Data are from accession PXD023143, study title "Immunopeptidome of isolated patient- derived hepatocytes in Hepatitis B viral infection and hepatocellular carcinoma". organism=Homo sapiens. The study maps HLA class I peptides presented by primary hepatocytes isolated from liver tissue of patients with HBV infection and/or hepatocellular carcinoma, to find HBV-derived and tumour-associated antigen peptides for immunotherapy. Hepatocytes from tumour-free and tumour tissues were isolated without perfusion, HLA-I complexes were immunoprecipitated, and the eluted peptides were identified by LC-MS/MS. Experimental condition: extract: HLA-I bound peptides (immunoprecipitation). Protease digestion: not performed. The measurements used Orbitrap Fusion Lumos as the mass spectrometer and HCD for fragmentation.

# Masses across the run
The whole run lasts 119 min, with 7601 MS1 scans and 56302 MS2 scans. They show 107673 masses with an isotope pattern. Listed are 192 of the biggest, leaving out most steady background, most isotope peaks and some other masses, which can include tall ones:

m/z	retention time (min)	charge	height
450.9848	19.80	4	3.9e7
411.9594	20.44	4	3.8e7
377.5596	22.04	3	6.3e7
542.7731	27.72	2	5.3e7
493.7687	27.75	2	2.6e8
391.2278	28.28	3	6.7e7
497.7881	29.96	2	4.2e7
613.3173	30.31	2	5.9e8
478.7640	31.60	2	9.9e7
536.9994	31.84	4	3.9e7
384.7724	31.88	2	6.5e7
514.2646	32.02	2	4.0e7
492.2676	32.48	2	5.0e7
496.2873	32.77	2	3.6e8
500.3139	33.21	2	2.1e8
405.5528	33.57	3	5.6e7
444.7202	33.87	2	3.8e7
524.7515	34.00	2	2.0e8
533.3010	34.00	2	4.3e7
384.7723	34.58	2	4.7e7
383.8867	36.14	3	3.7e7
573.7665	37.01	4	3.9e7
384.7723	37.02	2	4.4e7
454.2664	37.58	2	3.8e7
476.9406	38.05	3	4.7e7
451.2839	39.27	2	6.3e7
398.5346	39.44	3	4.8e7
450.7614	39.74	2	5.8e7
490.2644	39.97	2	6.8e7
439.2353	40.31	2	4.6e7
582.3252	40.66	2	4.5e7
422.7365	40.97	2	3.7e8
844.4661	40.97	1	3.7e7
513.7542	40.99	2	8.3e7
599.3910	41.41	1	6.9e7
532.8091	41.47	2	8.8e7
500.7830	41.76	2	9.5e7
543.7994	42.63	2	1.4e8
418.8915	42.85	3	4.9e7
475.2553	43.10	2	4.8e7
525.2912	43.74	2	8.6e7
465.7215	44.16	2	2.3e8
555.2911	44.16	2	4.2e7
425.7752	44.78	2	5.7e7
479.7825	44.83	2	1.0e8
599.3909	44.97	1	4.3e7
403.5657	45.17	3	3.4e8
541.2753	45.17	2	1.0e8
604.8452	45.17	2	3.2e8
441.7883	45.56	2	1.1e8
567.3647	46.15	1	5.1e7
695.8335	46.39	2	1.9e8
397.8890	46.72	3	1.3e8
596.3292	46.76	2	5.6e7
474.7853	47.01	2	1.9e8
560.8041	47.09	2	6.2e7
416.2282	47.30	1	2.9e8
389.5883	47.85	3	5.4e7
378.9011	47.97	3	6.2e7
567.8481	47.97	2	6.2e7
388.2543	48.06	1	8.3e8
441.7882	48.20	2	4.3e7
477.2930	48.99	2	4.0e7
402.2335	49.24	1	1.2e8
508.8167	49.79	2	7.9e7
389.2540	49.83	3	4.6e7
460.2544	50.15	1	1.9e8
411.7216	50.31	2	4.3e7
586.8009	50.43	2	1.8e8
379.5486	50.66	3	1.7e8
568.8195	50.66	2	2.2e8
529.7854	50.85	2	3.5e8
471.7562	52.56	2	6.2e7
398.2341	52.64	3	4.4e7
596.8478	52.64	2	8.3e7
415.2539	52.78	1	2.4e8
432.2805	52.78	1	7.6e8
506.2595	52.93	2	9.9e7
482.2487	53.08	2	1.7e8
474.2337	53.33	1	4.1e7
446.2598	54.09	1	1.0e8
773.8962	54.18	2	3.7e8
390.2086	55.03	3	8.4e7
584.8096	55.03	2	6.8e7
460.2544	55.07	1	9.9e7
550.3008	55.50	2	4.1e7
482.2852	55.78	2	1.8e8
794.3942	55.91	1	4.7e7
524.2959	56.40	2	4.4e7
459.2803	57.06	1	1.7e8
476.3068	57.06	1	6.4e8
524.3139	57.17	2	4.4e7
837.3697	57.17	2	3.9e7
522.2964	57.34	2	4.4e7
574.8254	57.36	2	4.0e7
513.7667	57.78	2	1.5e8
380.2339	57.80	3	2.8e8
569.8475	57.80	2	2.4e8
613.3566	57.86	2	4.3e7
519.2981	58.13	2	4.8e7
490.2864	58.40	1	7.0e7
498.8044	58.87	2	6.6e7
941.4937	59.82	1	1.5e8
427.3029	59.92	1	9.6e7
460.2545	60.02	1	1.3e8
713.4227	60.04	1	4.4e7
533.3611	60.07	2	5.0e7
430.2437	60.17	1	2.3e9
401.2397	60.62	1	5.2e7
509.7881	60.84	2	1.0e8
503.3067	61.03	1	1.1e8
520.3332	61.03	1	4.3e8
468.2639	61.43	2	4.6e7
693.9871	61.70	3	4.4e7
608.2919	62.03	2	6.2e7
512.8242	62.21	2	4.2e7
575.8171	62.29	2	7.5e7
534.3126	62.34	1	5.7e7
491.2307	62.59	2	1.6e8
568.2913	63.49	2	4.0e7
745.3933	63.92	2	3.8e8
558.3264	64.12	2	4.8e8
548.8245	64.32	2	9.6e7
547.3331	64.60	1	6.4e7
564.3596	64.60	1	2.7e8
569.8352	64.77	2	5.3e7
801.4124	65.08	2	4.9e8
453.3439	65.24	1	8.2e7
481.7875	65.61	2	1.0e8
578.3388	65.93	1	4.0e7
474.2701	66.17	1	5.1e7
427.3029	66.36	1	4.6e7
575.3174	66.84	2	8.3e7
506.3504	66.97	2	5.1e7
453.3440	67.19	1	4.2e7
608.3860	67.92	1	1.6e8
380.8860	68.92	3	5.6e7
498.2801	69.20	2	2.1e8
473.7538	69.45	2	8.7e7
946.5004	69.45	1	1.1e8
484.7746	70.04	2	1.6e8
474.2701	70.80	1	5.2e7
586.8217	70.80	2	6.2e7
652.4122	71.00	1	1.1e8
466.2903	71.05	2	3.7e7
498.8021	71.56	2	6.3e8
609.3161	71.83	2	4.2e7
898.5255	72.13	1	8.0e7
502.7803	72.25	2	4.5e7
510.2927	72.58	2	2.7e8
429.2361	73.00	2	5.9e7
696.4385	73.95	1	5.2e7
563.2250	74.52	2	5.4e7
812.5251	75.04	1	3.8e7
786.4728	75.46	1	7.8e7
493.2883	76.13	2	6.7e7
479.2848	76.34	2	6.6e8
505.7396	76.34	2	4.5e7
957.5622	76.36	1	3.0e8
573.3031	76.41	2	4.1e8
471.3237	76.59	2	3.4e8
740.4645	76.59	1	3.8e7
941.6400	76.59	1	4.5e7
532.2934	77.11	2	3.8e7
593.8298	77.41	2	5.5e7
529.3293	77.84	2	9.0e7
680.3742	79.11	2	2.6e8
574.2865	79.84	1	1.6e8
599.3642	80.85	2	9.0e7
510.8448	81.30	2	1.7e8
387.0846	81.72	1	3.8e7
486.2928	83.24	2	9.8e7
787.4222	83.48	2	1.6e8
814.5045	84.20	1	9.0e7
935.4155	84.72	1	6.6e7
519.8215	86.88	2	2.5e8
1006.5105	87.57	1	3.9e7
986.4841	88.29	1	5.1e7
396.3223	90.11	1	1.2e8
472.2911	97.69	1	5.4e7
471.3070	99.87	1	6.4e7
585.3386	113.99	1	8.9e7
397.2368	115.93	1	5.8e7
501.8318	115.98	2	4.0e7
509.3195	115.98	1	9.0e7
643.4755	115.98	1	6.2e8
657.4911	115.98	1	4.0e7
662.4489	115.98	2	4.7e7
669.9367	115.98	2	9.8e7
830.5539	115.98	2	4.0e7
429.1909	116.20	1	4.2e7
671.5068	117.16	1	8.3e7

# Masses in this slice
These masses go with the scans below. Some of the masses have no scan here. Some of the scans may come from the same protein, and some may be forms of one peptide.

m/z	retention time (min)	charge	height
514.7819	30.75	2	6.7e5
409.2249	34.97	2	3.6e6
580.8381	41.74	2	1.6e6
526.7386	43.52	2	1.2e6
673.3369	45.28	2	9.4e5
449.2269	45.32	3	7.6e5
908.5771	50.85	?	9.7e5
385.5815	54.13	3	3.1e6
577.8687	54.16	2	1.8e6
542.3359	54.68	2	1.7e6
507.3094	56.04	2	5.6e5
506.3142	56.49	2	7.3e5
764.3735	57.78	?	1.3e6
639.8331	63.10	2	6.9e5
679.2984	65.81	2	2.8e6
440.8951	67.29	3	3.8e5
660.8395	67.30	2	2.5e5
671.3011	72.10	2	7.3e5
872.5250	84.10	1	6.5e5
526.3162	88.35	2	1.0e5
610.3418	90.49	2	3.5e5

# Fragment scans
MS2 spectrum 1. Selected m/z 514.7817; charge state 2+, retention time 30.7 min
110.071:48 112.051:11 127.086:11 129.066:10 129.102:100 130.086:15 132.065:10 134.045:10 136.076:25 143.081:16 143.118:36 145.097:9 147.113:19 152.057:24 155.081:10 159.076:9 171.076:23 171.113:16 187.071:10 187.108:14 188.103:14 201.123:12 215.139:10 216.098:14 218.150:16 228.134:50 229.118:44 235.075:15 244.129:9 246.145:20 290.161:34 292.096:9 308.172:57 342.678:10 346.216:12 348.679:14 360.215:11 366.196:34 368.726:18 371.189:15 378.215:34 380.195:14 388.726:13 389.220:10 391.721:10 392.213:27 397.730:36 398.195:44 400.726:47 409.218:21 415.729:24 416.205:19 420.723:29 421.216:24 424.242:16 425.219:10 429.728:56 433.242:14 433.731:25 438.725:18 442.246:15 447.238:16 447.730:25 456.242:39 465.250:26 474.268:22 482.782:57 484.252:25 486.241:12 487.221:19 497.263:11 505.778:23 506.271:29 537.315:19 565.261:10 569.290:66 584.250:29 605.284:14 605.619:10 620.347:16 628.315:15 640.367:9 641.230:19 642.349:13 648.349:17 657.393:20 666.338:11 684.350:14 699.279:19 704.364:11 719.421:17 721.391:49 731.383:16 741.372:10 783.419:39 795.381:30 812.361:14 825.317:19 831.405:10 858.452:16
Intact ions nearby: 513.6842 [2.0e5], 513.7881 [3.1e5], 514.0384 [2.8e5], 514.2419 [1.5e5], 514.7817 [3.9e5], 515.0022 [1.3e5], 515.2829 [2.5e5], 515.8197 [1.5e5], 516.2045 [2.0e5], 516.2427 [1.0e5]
Hits:
1. GLHTKM(ox)VQV, very strong, 99%
Source protein: Xanthine dehydrogenase/oxidase (XDH, P47989)
What each peak is:
110.07 Imm-H
143.12 a2
171.11 b2
228.13 y2-H2O
229.12 y2-NH3
246.15 y2
290.16 b3-H2O
308.17 b3
342.68 b6^2
392.21 b7^2
397.73 y7-CH4SO^2
409.22 b4
420.72 y7-H2O^2
421.22 y7-NH3^2
429.73 y7^2
447.24 b8-H2O^2
447.73 b8-NH3^2
456.24 b8^2
482.78 precursor-CH4SO^2
505.78 precursor-H2O^2
506.27 precursor-NH3^2
537.32 b5
620.35 y5
657.39 y6-CH4SO
666.34 b6-H2O
684.35 b6
704.36 y6-NH3
719.42 b7-CH4SO
721.39 y6
783.42 b7
858.45 y7

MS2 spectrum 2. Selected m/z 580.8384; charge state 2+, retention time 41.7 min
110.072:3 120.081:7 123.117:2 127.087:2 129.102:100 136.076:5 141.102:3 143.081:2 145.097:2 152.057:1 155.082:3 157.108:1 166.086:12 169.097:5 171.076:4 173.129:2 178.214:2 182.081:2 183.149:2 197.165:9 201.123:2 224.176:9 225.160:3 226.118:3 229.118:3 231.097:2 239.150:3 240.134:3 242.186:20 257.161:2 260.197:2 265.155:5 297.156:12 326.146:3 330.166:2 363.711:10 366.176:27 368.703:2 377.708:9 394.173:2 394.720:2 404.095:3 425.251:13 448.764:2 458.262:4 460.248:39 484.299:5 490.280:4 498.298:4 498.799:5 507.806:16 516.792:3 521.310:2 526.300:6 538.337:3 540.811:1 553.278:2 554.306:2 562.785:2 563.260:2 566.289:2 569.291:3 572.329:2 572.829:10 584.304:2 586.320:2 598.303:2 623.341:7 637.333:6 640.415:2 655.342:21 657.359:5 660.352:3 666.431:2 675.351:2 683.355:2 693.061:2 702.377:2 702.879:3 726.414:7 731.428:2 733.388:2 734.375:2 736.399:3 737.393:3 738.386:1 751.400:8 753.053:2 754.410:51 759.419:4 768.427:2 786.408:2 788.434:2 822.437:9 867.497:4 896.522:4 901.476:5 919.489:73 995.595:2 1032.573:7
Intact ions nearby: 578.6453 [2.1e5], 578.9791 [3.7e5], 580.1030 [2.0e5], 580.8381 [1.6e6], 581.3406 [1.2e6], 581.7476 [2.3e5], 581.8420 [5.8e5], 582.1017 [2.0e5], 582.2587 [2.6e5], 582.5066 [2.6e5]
Hits:
1. KLPAQKTEVF, very strong, 99%
Source protein: Xanthine dehydrogenase/oxidase (XDH, P47989)
What each peak is:
120.08 Imm-F
166.09 y1
224.18 b2-H2O
225.16 b2-NH3
242.19 b2
265.16 y2
297.16 int PAQ
330.17 int TEV
425.25 int PAQK
448.76 b8^2
458.26 int KTEV
460.25 y8^2
498.30 b9^2
498.80 b9^2 M+1
516.79 y9^2
521.31 b5-NH3
526.30 int PAQKT
538.34 b5
572.33 precursor-NH3^2
623.34 y5
655.34 int PAQKTE
666.43 b6
733.39 y6-H2O
734.38 y6-NH3
751.40 y6
822.44 y7
896.52 b8
901.48 y8-H2O
919.49 y8
995.60 b9
1032.57 y9

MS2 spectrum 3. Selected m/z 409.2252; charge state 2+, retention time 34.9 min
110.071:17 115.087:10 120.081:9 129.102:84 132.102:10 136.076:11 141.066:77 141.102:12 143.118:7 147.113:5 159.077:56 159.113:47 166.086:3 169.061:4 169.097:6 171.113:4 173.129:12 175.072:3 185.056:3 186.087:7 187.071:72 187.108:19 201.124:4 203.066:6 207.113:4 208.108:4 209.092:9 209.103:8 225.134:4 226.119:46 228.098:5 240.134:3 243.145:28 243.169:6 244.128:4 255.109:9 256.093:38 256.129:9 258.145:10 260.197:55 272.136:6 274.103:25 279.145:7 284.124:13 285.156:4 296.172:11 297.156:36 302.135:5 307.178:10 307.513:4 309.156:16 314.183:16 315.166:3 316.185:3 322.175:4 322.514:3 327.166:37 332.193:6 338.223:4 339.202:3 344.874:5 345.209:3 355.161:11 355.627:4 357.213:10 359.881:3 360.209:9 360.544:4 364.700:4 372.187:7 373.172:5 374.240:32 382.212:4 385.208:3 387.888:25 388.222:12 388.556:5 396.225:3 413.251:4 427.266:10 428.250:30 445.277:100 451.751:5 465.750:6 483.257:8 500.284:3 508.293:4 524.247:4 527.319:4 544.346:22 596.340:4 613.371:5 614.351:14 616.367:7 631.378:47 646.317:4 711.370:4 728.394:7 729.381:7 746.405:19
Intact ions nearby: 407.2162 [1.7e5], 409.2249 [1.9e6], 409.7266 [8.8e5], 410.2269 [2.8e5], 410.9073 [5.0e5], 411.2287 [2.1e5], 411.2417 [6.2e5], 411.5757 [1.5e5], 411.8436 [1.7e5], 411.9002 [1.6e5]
Hits:
1. ADSVANKL, very strong, 99%
Source protein: OTU domain-containing protein 7A (OTUD7A, Q8TE49) (or a close relative)
What each peak is:
132.10 y1
143.12 int VA-CO
159.08 a2
159.11 int SV-CO
169.06 b2-H2O
169.10 int SV-H2O
171.11 int VA
175.07 int DS-CO
185.06 int DS-H2O
186.09 int AN
187.07 b2
187.11 int SV
203.07 int DS
240.13 int SVA-H2O
243.15 int NK
243.17 y2-NH3
256.09 b3-H2O
258.15 int SVA
260.20 y2
274.10 b3
284.12 int DSV-H2O
285.16 int VAN
302.14 int DSV
314.18 int ANK
355.16 b4-H2O
357.21 y3-NH3
364.70 y7-H2O^2
372.19 int SVAN
373.17 b4
374.24 y3
413.25 int VANK
427.27 y4-H2O
428.25 y4-NH3
445.28 y4
527.32 y5-NH3
544.35 y5
613.37 y6-H2O
614.35 y6-NH3
631.38 y6
728.39 y7-H2O
729.38 y7-NH3
746.41 y7

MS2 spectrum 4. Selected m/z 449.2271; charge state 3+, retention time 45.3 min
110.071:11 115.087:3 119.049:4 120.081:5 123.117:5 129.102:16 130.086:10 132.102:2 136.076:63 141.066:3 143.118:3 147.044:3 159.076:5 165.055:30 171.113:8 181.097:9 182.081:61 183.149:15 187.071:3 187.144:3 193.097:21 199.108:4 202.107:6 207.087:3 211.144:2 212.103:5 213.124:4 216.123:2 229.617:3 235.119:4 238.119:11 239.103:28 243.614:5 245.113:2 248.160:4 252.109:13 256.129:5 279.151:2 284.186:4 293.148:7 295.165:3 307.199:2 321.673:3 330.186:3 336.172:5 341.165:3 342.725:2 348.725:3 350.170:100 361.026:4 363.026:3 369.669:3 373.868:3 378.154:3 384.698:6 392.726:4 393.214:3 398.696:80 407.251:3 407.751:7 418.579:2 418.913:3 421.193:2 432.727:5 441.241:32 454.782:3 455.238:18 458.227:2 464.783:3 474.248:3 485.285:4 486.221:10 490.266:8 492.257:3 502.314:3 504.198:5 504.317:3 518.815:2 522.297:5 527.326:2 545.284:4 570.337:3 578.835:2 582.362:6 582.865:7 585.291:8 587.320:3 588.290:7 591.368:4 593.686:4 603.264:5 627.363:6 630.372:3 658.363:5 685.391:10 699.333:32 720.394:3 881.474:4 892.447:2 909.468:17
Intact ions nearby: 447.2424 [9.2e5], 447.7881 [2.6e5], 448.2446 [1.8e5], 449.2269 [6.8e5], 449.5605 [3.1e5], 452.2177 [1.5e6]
Hits:
1. HNPHVNPLPTGY, very strong, 99%
Source protein: Cytochrome c oxidase subunit 6A1, mitochondrial (COX6A1, P12074)
What each peak is:
110.07 Imm-H
136.08 Imm-Y
141.07 int TG-H2O
159.08 int TG
171.11 int PT-CO
181.10 int PT-H2O
182.08 y1
183.15 int PL-CO
199.11 int PT
211.14 int PL
212.10 int NP
235.12 int PH
238.12 int PTG-H2O
239.10 y2
243.61 b4^2
252.11 b2
256.13 int PTG
293.15 b5^2
341.17 b6-H2O^2
350.17 b6^2
398.70 b7^2
455.24 b8^2
458.23 a4
486.22 b4
545.28 b10-H2O^2
585.29 b5
658.36 int PHVNPL
699.33 b6
881.47 a8
892.45 b8-NH3
909.47 b8

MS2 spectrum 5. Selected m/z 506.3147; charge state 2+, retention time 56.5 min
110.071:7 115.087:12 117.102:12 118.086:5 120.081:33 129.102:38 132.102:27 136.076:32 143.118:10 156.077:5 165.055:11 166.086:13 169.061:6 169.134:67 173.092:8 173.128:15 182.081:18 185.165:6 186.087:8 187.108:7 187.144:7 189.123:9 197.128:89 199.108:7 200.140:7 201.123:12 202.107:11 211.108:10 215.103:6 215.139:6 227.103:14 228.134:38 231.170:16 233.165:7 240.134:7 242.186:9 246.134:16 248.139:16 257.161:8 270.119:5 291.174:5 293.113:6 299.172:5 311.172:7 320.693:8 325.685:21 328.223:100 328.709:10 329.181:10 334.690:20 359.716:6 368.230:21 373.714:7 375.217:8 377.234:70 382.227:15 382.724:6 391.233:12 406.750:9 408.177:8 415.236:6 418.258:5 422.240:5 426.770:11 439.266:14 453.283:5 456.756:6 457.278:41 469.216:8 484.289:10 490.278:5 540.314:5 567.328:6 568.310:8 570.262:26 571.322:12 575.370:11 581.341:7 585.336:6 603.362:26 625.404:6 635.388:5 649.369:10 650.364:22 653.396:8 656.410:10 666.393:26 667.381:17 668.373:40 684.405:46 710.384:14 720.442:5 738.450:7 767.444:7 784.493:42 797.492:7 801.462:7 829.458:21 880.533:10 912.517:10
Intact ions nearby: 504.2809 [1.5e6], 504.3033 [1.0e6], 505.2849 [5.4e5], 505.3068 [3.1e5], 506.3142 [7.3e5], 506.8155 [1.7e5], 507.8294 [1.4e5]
Hits:
1. VQKQSIPVL, weak, 60%
2. NLKTVQPVL, weak, 40%
More than one sequence is compatible with the scan.
Source protein: ATP-dependent DNA helicase DDX31 (DDX31, Q9H8H2), if the peptide is right
What each peak is, assuming the first:
132.10 y1
200.14 a2
211.11 b2-NH3
228.13 b2
231.17 y2
311.17 int QSI-H2O
328.22 y3
329.18 int QSI
382.23 b7-H2O^2
382.72 b7-NH3^2
391.23 b7^2
457.28 int KQSI
484.29 b4
571.32 b5
656.41 a6
666.39 b6-H2O
667.38 b6-NH3
684.41 b6
784.49 y7
880.53 b8

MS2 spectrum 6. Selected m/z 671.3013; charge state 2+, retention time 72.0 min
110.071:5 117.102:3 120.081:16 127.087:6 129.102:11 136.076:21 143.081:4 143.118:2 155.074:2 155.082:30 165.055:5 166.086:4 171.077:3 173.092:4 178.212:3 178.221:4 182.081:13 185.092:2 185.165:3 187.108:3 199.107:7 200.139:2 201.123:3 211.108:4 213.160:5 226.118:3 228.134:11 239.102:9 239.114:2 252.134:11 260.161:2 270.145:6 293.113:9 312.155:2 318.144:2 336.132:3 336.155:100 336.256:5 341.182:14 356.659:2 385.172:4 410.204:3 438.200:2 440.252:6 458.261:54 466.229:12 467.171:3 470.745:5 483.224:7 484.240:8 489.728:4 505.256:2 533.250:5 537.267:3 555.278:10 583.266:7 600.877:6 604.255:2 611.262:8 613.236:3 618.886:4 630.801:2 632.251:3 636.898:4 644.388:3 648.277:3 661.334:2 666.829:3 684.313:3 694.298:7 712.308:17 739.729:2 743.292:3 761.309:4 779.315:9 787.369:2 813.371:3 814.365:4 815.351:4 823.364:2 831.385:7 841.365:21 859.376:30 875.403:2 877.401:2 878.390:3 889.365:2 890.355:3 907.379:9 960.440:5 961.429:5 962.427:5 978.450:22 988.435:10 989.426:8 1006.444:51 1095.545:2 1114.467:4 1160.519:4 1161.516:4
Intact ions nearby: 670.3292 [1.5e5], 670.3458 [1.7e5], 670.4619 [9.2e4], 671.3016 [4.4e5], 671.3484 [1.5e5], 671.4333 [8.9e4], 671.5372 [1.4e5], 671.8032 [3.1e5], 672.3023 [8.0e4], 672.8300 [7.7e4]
Hits:
1. VQMDHTFFPGY, very strong, 99%
Source protein: Xanthine dehydrogenase/oxidase (XDH, P47989)
What each peak is:
110.07 Imm-H
120.08 Imm-F
127.09 int PG-CO
136.08 Imm-Y
155.08 int PG
182.08 y1
200.14 a2
211.11 b2-NH3
228.13 b2
239.10 y2
239.11 int HT
318.14 y3-H2O
336.16 y3
356.66 b6^2
483.22 y4
533.25 int HTFF
583.27 a5
611.26 b5
684.31 a6
694.30 b6-H2O
712.31 b6
831.39 a7
841.37 b7-H2O
859.38 b7
978.45 a8
988.44 b8-H2O
989.43 b8-NH3
1006.44 b8
1114.47 y9
1160.52 b10
1161.52 b10 M+1

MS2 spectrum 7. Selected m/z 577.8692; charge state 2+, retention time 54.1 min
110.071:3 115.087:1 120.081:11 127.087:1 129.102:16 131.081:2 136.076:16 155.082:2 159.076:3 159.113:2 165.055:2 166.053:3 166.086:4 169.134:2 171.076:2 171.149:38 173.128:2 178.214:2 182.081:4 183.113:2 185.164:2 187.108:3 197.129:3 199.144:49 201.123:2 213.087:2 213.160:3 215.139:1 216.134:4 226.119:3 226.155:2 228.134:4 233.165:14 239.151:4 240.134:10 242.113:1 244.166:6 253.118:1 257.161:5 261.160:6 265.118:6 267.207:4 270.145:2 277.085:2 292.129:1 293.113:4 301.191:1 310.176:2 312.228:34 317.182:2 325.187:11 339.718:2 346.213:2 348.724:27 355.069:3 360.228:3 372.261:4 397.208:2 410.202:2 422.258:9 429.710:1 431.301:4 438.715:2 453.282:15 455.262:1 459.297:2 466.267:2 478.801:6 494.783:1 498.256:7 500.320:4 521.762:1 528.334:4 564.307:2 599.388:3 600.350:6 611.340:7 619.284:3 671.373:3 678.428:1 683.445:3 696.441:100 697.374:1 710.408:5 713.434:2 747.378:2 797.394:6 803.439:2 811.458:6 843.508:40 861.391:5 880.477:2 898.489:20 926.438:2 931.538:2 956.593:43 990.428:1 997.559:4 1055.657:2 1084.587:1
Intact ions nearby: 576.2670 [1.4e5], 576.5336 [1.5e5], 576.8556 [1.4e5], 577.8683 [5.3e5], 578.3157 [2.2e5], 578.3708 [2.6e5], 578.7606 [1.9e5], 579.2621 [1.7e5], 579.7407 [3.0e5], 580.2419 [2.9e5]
Hits:
1. VVLFPVQKPK, very strong, 99%
Source protein: Proline-rich acidic protein 1 (PRAP1, Q96NZ9)
What each peak is:
120.08 Imm-F
129.10 y1-H2O
169.13 int PV-CO
171.15 a2
185.16 int VL-CO
197.13 int PV
199.14 b2
213.16 int VL
226.16 y2-H2O
228.13 int VQ
233.17 int LF-CO
244.17 y2
257.16 int QK
261.16 int LF
312.23 b3
325.19 int PVQ
348.72 y6^2
360.23 int VLF
372.26 y3
422.26 y7^2
431.30 a4
453.28 int PVQK
459.30 b4
478.80 y8^2
500.32 y4
528.33 y9^2
599.39 y5
696.44 y6
843.51 y7
956.59 y8
1055.66 y9

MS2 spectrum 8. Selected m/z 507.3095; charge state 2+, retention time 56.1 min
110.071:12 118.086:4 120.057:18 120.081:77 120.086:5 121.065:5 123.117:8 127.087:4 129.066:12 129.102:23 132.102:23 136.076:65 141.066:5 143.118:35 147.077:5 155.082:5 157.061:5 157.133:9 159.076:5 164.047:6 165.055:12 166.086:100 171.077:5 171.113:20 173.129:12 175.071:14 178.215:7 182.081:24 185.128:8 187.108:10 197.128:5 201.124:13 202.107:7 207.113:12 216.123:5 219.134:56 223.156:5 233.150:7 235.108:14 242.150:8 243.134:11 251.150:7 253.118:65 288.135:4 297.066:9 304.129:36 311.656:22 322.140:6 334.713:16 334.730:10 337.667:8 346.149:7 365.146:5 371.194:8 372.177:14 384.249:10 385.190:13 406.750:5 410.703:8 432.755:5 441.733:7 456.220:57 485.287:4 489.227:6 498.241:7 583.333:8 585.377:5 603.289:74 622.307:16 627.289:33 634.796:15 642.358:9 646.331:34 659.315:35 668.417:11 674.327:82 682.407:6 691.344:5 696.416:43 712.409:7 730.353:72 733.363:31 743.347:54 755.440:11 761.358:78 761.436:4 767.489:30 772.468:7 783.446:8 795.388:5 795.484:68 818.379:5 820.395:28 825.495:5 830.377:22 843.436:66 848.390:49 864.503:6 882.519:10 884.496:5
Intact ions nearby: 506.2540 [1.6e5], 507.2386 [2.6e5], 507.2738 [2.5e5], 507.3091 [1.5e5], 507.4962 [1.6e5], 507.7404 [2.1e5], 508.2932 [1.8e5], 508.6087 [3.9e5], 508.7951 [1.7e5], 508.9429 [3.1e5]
Hits:
1. LQRQGLVSL, strong, 90%
Source protein: Forkhead box protein P4 (FOXP4, Q8IVH2)
What each peak is:
132.10 y1
201.12 y2-H2O
219.13 y2
242.15 b2
432.76 b8-H2O^2
583.33 b5
668.42 a6
696.42 b6
755.44 y7-NH3
767.49 a7
772.47 y7
795.48 b7
864.50 b8-H2O
882.52 b8

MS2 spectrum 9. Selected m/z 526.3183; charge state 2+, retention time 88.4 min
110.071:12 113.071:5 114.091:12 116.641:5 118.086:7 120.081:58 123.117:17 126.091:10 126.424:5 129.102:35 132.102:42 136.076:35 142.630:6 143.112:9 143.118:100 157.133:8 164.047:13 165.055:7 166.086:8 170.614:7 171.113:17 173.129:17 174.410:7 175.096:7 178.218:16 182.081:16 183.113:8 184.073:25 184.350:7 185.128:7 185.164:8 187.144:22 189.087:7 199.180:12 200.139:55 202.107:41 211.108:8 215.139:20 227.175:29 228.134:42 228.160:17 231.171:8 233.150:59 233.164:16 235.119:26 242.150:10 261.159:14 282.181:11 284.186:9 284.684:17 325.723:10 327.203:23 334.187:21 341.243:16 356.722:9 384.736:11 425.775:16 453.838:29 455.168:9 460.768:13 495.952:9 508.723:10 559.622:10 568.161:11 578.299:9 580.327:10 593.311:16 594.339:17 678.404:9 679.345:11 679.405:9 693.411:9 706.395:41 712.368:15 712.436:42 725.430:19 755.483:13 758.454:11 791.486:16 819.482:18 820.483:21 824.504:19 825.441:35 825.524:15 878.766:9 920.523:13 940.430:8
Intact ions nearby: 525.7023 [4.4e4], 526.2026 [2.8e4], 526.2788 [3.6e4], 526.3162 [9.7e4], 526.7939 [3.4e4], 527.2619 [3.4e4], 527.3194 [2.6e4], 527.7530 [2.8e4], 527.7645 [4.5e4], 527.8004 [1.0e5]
Hits: unassigned

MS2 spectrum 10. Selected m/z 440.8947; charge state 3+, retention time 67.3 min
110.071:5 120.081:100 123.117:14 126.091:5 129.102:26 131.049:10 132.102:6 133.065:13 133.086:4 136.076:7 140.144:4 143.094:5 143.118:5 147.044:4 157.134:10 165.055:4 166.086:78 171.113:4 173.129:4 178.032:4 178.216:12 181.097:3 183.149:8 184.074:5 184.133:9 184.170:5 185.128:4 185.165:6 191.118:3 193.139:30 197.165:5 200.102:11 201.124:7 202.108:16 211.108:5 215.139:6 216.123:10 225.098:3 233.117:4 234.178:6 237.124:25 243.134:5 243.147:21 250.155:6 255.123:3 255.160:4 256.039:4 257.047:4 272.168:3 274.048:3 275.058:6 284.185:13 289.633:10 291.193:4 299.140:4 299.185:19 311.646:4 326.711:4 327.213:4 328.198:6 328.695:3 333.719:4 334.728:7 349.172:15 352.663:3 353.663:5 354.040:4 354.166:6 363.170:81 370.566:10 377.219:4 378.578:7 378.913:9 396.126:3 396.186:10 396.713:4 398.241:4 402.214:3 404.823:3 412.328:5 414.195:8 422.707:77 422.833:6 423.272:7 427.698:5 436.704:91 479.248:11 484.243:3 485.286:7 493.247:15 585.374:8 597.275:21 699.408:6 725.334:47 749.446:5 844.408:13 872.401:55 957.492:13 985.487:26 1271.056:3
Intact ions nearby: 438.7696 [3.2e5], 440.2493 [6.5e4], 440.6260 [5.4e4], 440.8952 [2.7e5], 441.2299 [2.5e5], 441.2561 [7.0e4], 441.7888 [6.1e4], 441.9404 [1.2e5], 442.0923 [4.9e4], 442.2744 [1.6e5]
Hits:
1. RTHSDQFLVAF, strong, 95%
Source protein: ATP synthase F(1) complex subunit gamma, mitochondrial (ATP5F1C, P36542)
What each peak is:
110.07 Imm-H
120.08 Imm-F
143.12 int VA-CO
166.09 y1
171.11 int VA
225.10 int HS
233.12 b4-NH3^2
237.12 y2
299.14 b5^2
354.17 b6-H2O^2
363.17 b6^2
427.70 b7-H2O^2
436.70 b7^2
484.24 b8-H2O^2
493.25 b8^2
597.28 b5
725.33 b6
844.41 a7
872.40 b7
957.49 a8
985.49 b8

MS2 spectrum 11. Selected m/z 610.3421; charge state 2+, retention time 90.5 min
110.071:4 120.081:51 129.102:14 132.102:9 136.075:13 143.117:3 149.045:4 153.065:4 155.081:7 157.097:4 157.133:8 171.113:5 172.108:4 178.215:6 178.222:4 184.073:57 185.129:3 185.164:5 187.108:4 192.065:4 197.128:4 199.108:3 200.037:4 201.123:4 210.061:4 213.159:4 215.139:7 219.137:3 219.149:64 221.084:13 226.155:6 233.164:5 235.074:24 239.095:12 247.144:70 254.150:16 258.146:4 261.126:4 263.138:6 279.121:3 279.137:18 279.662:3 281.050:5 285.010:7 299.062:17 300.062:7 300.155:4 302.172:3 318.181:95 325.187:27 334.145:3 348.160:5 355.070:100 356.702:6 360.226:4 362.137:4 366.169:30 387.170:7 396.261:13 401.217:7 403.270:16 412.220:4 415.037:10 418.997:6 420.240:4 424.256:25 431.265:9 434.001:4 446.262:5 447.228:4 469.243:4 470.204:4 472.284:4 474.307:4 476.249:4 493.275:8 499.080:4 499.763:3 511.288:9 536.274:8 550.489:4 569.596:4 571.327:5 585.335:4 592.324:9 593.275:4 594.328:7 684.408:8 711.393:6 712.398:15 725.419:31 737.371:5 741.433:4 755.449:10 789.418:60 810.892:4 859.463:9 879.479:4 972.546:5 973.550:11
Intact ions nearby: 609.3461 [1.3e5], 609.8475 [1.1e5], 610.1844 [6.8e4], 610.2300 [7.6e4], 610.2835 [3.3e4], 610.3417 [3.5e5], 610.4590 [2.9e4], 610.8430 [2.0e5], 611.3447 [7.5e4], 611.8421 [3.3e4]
Hits:
1. FVALPGVAVSM(ox)L, very strong, 99%
Source protein: Cytochrome c oxidase subunit 6A1, mitochondrial (COX6A1, P12074)
What each peak is:
120.08 Imm-F
132.10 y1
215.14 y2-CH4SO
219.15 a2
247.14 b2
254.15 int PGV
258.15 int AVS
261.13 y2-H2O
279.14 y2
302.17 y3-CH4SO
318.18 b3
325.19 int PGVA
334.15 int VSM(ox)
348.16 y3-H2O
366.17 y3
403.27 a4
424.26 int PGVAV
431.27 b4
447.23 y4-H2O
511.29 int PGVAVS
536.27 y5
585.34 b6
684.41 b7
725.42 y8-CH4SO
755.45 b8
789.42 y8

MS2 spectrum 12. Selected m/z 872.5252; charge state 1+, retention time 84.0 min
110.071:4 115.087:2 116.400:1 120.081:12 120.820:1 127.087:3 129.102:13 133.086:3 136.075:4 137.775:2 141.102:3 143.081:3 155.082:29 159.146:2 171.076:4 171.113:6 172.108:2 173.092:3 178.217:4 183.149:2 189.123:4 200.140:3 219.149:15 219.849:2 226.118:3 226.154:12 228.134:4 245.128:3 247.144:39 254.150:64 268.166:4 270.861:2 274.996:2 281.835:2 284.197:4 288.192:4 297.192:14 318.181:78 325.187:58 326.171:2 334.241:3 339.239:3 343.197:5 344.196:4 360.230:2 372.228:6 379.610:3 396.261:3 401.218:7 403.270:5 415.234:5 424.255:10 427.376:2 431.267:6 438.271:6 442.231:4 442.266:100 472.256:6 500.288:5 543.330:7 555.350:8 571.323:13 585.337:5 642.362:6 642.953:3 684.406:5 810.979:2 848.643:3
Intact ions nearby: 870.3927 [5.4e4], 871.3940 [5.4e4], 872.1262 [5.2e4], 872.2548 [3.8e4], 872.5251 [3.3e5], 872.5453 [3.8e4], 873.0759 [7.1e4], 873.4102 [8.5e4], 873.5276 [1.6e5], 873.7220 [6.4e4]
Relative to scan 11, the neutral mass is about 347.15 Da lighter. The peaks in common include that scan's b2, b3, b4, b6 and b7. Moved by the same mass: scan 11's y5 to 189.12 (y2 here), y8 to 442.27 (y5 here).
Hits:
1. FVALPGVAV, very strong, 99%
Source protein: Cytochrome c oxidase subunit 6A1, mitochondrial (COX6A1, P12074)
What each peak is:
120.08 Imm-F
127.09 int PG-CO
155.08 int PG
171.11 y2-H2O
189.12 y2
219.15 a2
228.13 int GVA
247.14 b2
254.15 int PGV
268.17 int LPG
284.20 int VAL
288.19 y3
318.18 b3
325.19 int PGVA
403.27 a4
431.27 b4
442.27 y5
555.35 y6
585.34 b6
684.41 b7

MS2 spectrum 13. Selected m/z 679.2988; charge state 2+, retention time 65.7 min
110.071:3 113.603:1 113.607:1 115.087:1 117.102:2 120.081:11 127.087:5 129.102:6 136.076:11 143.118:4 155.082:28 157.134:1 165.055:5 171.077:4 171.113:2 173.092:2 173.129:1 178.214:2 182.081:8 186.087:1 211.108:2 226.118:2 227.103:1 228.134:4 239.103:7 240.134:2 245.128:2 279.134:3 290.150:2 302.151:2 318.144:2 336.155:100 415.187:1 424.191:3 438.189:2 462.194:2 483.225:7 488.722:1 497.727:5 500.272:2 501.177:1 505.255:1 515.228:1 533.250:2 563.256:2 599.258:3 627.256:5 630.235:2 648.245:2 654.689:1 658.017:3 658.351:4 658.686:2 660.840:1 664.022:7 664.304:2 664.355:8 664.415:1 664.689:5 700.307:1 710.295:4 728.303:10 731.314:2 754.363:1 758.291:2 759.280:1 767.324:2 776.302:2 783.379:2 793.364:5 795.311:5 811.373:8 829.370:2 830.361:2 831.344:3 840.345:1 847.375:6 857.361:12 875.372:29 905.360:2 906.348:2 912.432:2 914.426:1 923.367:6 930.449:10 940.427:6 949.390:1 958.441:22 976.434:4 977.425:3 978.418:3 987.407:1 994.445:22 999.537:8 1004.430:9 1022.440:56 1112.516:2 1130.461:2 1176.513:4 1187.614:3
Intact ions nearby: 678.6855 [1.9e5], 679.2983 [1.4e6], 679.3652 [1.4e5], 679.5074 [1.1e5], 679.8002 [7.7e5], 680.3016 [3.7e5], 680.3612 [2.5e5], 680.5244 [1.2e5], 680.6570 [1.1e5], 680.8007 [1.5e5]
Compared with scan 6, this peptide measures about 16.00 Da heavier. Shared peaks include scan 6's b2, y1, y2, y3 and y4. Shifted by that mass: that scan's b5 to 627.26, b6 to 728.30, b7 to 875.37, b8 to 1022.44, b10 to 1176.51.
Hits:
1. VQM(ox)DHTFFPGY, very strong, 99%
Source protein: Xanthine dehydrogenase/oxidase (XDH, P47989)
What each peak is:
110.07 Imm-H
120.08 Imm-F
127.09 int PG-CO
136.08 Imm-Y
155.08 int PG
182.08 y1
211.11 b2-NH3
228.13 b2
239.10 y2
245.13 int FP
302.15 int FPG
318.14 y3-H2O
336.16 y3
438.19 b7^2
483.23 y4
501.18 int M(ox)DHT
533.25 int HTFF
563.26 b5-CH4SO
599.26 a5
627.26 b5
664.30 b6-CH4SO
700.31 a6
710.30 b6-H2O
728.30 b6
811.37 b7-CH4SO
847.38 a7
857.36 b7-H2O
875.37 b7
958.44 b8-CH4SO
994.45 a8
1004.43 b8-H2O
1022.44 b8
1112.52 b10-CH4SO
1130.46 y9
1176.51 b10

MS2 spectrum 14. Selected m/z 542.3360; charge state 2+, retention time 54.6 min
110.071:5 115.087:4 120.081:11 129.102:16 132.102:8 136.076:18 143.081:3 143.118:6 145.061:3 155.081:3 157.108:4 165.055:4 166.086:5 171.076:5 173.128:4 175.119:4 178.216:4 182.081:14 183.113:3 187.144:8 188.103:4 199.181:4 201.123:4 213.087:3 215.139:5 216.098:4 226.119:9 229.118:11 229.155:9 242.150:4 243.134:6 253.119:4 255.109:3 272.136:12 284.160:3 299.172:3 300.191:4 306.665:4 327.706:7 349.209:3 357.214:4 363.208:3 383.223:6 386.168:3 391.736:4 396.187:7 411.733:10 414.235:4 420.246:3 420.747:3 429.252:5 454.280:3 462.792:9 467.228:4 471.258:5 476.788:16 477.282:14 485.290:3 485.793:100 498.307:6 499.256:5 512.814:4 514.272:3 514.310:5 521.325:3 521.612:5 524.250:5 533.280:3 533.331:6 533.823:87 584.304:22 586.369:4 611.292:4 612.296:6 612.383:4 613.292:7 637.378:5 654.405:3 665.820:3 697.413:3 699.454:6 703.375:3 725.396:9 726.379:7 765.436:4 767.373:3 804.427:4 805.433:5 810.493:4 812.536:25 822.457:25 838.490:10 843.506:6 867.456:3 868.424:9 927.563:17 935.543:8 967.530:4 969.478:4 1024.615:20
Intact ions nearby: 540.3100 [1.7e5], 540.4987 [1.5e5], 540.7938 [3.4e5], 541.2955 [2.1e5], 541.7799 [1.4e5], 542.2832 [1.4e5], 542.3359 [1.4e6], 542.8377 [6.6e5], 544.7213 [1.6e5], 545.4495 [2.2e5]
Hits:
1. RDLIRQGIL, very strong, 99%
Source protein: NEDD8-activating enzyme E1 regulatory subunit (NAE1, Q13564)
What each peak is:
132.10 y1
255.11 b2-NH3
272.14 b2
299.17 int QGI
327.71 b5^2
383.22 b6-NH3^2
391.74 b6^2
411.73 b7-NH3^2
420.25 b7^2
476.79 b8^2
498.31 b4
533.33 precursor-H2O^2
533.82 precursor-NH3^2
586.37 y5
637.38 b5-NH3
654.41 b5
699.45 y6
765.44 b6-NH3
812.54 y7
822.46 b7-NH3
927.56 y8
935.54 b8-NH3

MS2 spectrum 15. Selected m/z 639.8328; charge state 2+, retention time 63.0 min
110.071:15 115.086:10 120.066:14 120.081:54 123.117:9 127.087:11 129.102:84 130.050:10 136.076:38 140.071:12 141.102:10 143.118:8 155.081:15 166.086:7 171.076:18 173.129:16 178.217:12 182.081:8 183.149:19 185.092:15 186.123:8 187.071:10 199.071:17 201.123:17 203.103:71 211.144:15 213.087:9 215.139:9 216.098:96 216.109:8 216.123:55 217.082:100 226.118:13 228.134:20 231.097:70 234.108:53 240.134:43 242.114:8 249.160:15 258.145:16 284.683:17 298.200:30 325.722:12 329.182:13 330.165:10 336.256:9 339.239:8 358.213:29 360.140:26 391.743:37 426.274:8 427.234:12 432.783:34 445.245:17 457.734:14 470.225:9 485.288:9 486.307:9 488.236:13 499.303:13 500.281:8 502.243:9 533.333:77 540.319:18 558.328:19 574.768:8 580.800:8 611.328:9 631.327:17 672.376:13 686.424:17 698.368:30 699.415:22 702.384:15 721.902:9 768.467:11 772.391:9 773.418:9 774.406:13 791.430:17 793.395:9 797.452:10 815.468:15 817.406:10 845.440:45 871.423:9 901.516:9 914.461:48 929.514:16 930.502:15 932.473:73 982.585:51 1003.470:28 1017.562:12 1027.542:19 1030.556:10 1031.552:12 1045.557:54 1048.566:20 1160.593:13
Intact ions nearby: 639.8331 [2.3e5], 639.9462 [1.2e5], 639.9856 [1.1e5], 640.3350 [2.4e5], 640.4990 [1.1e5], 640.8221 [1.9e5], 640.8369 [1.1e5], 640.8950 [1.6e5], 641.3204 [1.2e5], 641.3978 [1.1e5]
Hits:
1. TEEKPIFSLNT, very strong, 99%
Source protein: ATP synthase F(1) complex subunit gamma, mitochondrial (ATP5F1C, P36542)
What each peak is:
120.07 y1
120.08 Imm-F
173.13 int SL-CO
183.15 int PI-CO
201.12 int SL
203.10 a2
211.14 int PI
213.09 b2-H2O
216.10 y2-H2O
217.08 y2-NH3
228.13 int LN
231.10 b2
234.11 y2
240.13 int EK-H2O
258.15 int EK
329.18 y3-H2O
330.17 y3-NH3
339.24 int KPI
358.21 int PIF
360.14 b3
445.25 int PIFS
457.73 b8-H2O^2
470.23 b4-H2O
486.31 int KPIF
488.24 b4
558.33 int PIFSL
580.80 y10-NH3^2
672.38 int PIFSLN
698.37 b6
773.42 y7-H2O
774.41 y7-NH3
791.43 y7
845.44 b7
901.52 y8-H2O
914.46 b8-H2O
932.47 b8
1017.56 a9
1027.54 b9-H2O
1030.56 y9-H2O
1031.55 y9-H2O M+1
1045.56 b9
1048.57 y9
1160.59 y10-NH3

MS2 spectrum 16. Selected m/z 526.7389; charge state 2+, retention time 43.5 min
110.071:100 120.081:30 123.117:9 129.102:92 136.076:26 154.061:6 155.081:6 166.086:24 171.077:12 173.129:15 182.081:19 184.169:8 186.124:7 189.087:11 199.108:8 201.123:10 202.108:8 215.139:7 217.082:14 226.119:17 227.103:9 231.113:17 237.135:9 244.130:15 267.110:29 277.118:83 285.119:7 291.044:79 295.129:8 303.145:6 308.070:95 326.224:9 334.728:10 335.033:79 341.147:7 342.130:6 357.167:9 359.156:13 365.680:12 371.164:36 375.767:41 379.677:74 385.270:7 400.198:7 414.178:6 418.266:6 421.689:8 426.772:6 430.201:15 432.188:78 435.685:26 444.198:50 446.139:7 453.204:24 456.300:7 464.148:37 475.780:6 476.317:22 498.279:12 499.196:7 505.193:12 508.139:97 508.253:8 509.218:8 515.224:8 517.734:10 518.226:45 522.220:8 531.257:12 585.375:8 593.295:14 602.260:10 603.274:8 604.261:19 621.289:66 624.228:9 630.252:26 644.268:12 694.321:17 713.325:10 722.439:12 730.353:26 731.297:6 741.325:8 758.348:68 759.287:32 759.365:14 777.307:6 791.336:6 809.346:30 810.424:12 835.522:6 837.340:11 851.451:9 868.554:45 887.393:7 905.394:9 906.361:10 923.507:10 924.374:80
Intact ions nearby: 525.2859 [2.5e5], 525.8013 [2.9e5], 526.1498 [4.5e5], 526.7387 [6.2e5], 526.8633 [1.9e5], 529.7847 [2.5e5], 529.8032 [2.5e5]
Hits:
1. KDDYVHEF, very strong, 99%
Source protein: NEDD8-activating enzyme E1 regulatory subunit (NAE1, Q13564)
What each peak is:
110.07 Imm-H
120.08 Imm-F
136.08 Imm-Y
166.09 y1
226.12 b2-H2O
227.10 b2-NH3
237.14 int VH
244.13 b2
267.11 int HE
277.12 y2-H2O
295.13 y2
341.15 b3-H2O
342.13 b3-NH3
359.16 b3
371.16 b6-NH3^2
379.68 b6^2
400.20 int YVH
414.18 y3-H2O
432.19 y3
435.69 b7-NH3^2
444.20 b7^2
505.19 b4-NH3
515.22 int DYVH
517.73 precursor-H2O^2
518.23 precursor-NH3^2
522.22 b4
531.26 y4
593.30 a5
603.27 b5-H2O
604.26 b5-NH3
621.29 b5
694.32 y5
730.35 a6
741.33 b6-NH3
758.35 b6
791.34 y6-H2O
809.35 y6
887.39 b7
906.36 y7-H2O
924.37 y7

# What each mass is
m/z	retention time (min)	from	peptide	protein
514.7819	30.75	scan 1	GLHTKM(ox)VQV	XDH
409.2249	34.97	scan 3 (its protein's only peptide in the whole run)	ADSVANKL	OTUD7A (or a close relative) (rests on one peptide)
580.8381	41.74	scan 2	KLPAQKTEVF	XDH
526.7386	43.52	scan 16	KDDYVHEF	NAE1
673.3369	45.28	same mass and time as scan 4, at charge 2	HNPHVNPLPTGY	COX6A1
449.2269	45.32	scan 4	HNPHVNPLPTGY	COX6A1
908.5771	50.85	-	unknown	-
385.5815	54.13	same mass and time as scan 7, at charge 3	VVLFPVQKPK	PRAP1
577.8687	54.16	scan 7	VVLFPVQKPK	PRAP1
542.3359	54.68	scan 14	RDLIRQGIL	NAE1
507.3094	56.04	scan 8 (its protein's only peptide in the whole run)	LQRQGLVSL	FOXP4 (rests on one peptide)
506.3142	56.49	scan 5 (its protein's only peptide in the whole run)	VQKQSIPVL (uncertain)	DDX31, if the peptide is right (rests on one peptide)
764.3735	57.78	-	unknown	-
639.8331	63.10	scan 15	TEEKPIFSLNT	ATP5F1C
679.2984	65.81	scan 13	VQM(ox)DHTFFPGY	XDH
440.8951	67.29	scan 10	RTHSDQFLVAF	ATP5F1C
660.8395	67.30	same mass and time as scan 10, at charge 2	RTHSDQFLVAF	ATP5F1C
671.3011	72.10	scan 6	VQMDHTFFPGY	XDH
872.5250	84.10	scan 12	FVALPGVAV	COX6A1
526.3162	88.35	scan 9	unknown	-
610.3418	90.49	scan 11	FVALPGVAVSM(ox)L	COX6A1

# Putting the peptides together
- Scans 1, 2, 6 and 13: 3 peptides of Xanthine dehydrogenase/oxidase (XDH, P47989). These scans cover residues 318-327, 383-393 and 1042-1050 of its 1333 residues.
- Scans 4, 11 and 12: 3 peptides of Cytochrome c oxidase subunit 6A1, mitochondrial (COX6A1, P12074). These scans cover residues 44-55 and 95-106 of its 109 residues.
- Scans 10 and 15: 2 peptides of ATP synthase F(1) complex subunit gamma, mitochondrial (ATP5F1C, P36542). These scans cover residues 143-153 and 198-208 of its 298 residues.
- Scans 14 and 16: 2 peptides of NEDD8-activating enzyme E1 regulatory subunit (NAE1, Q13564). These scans cover residues 244-252 and 475-482 of its 534 residues.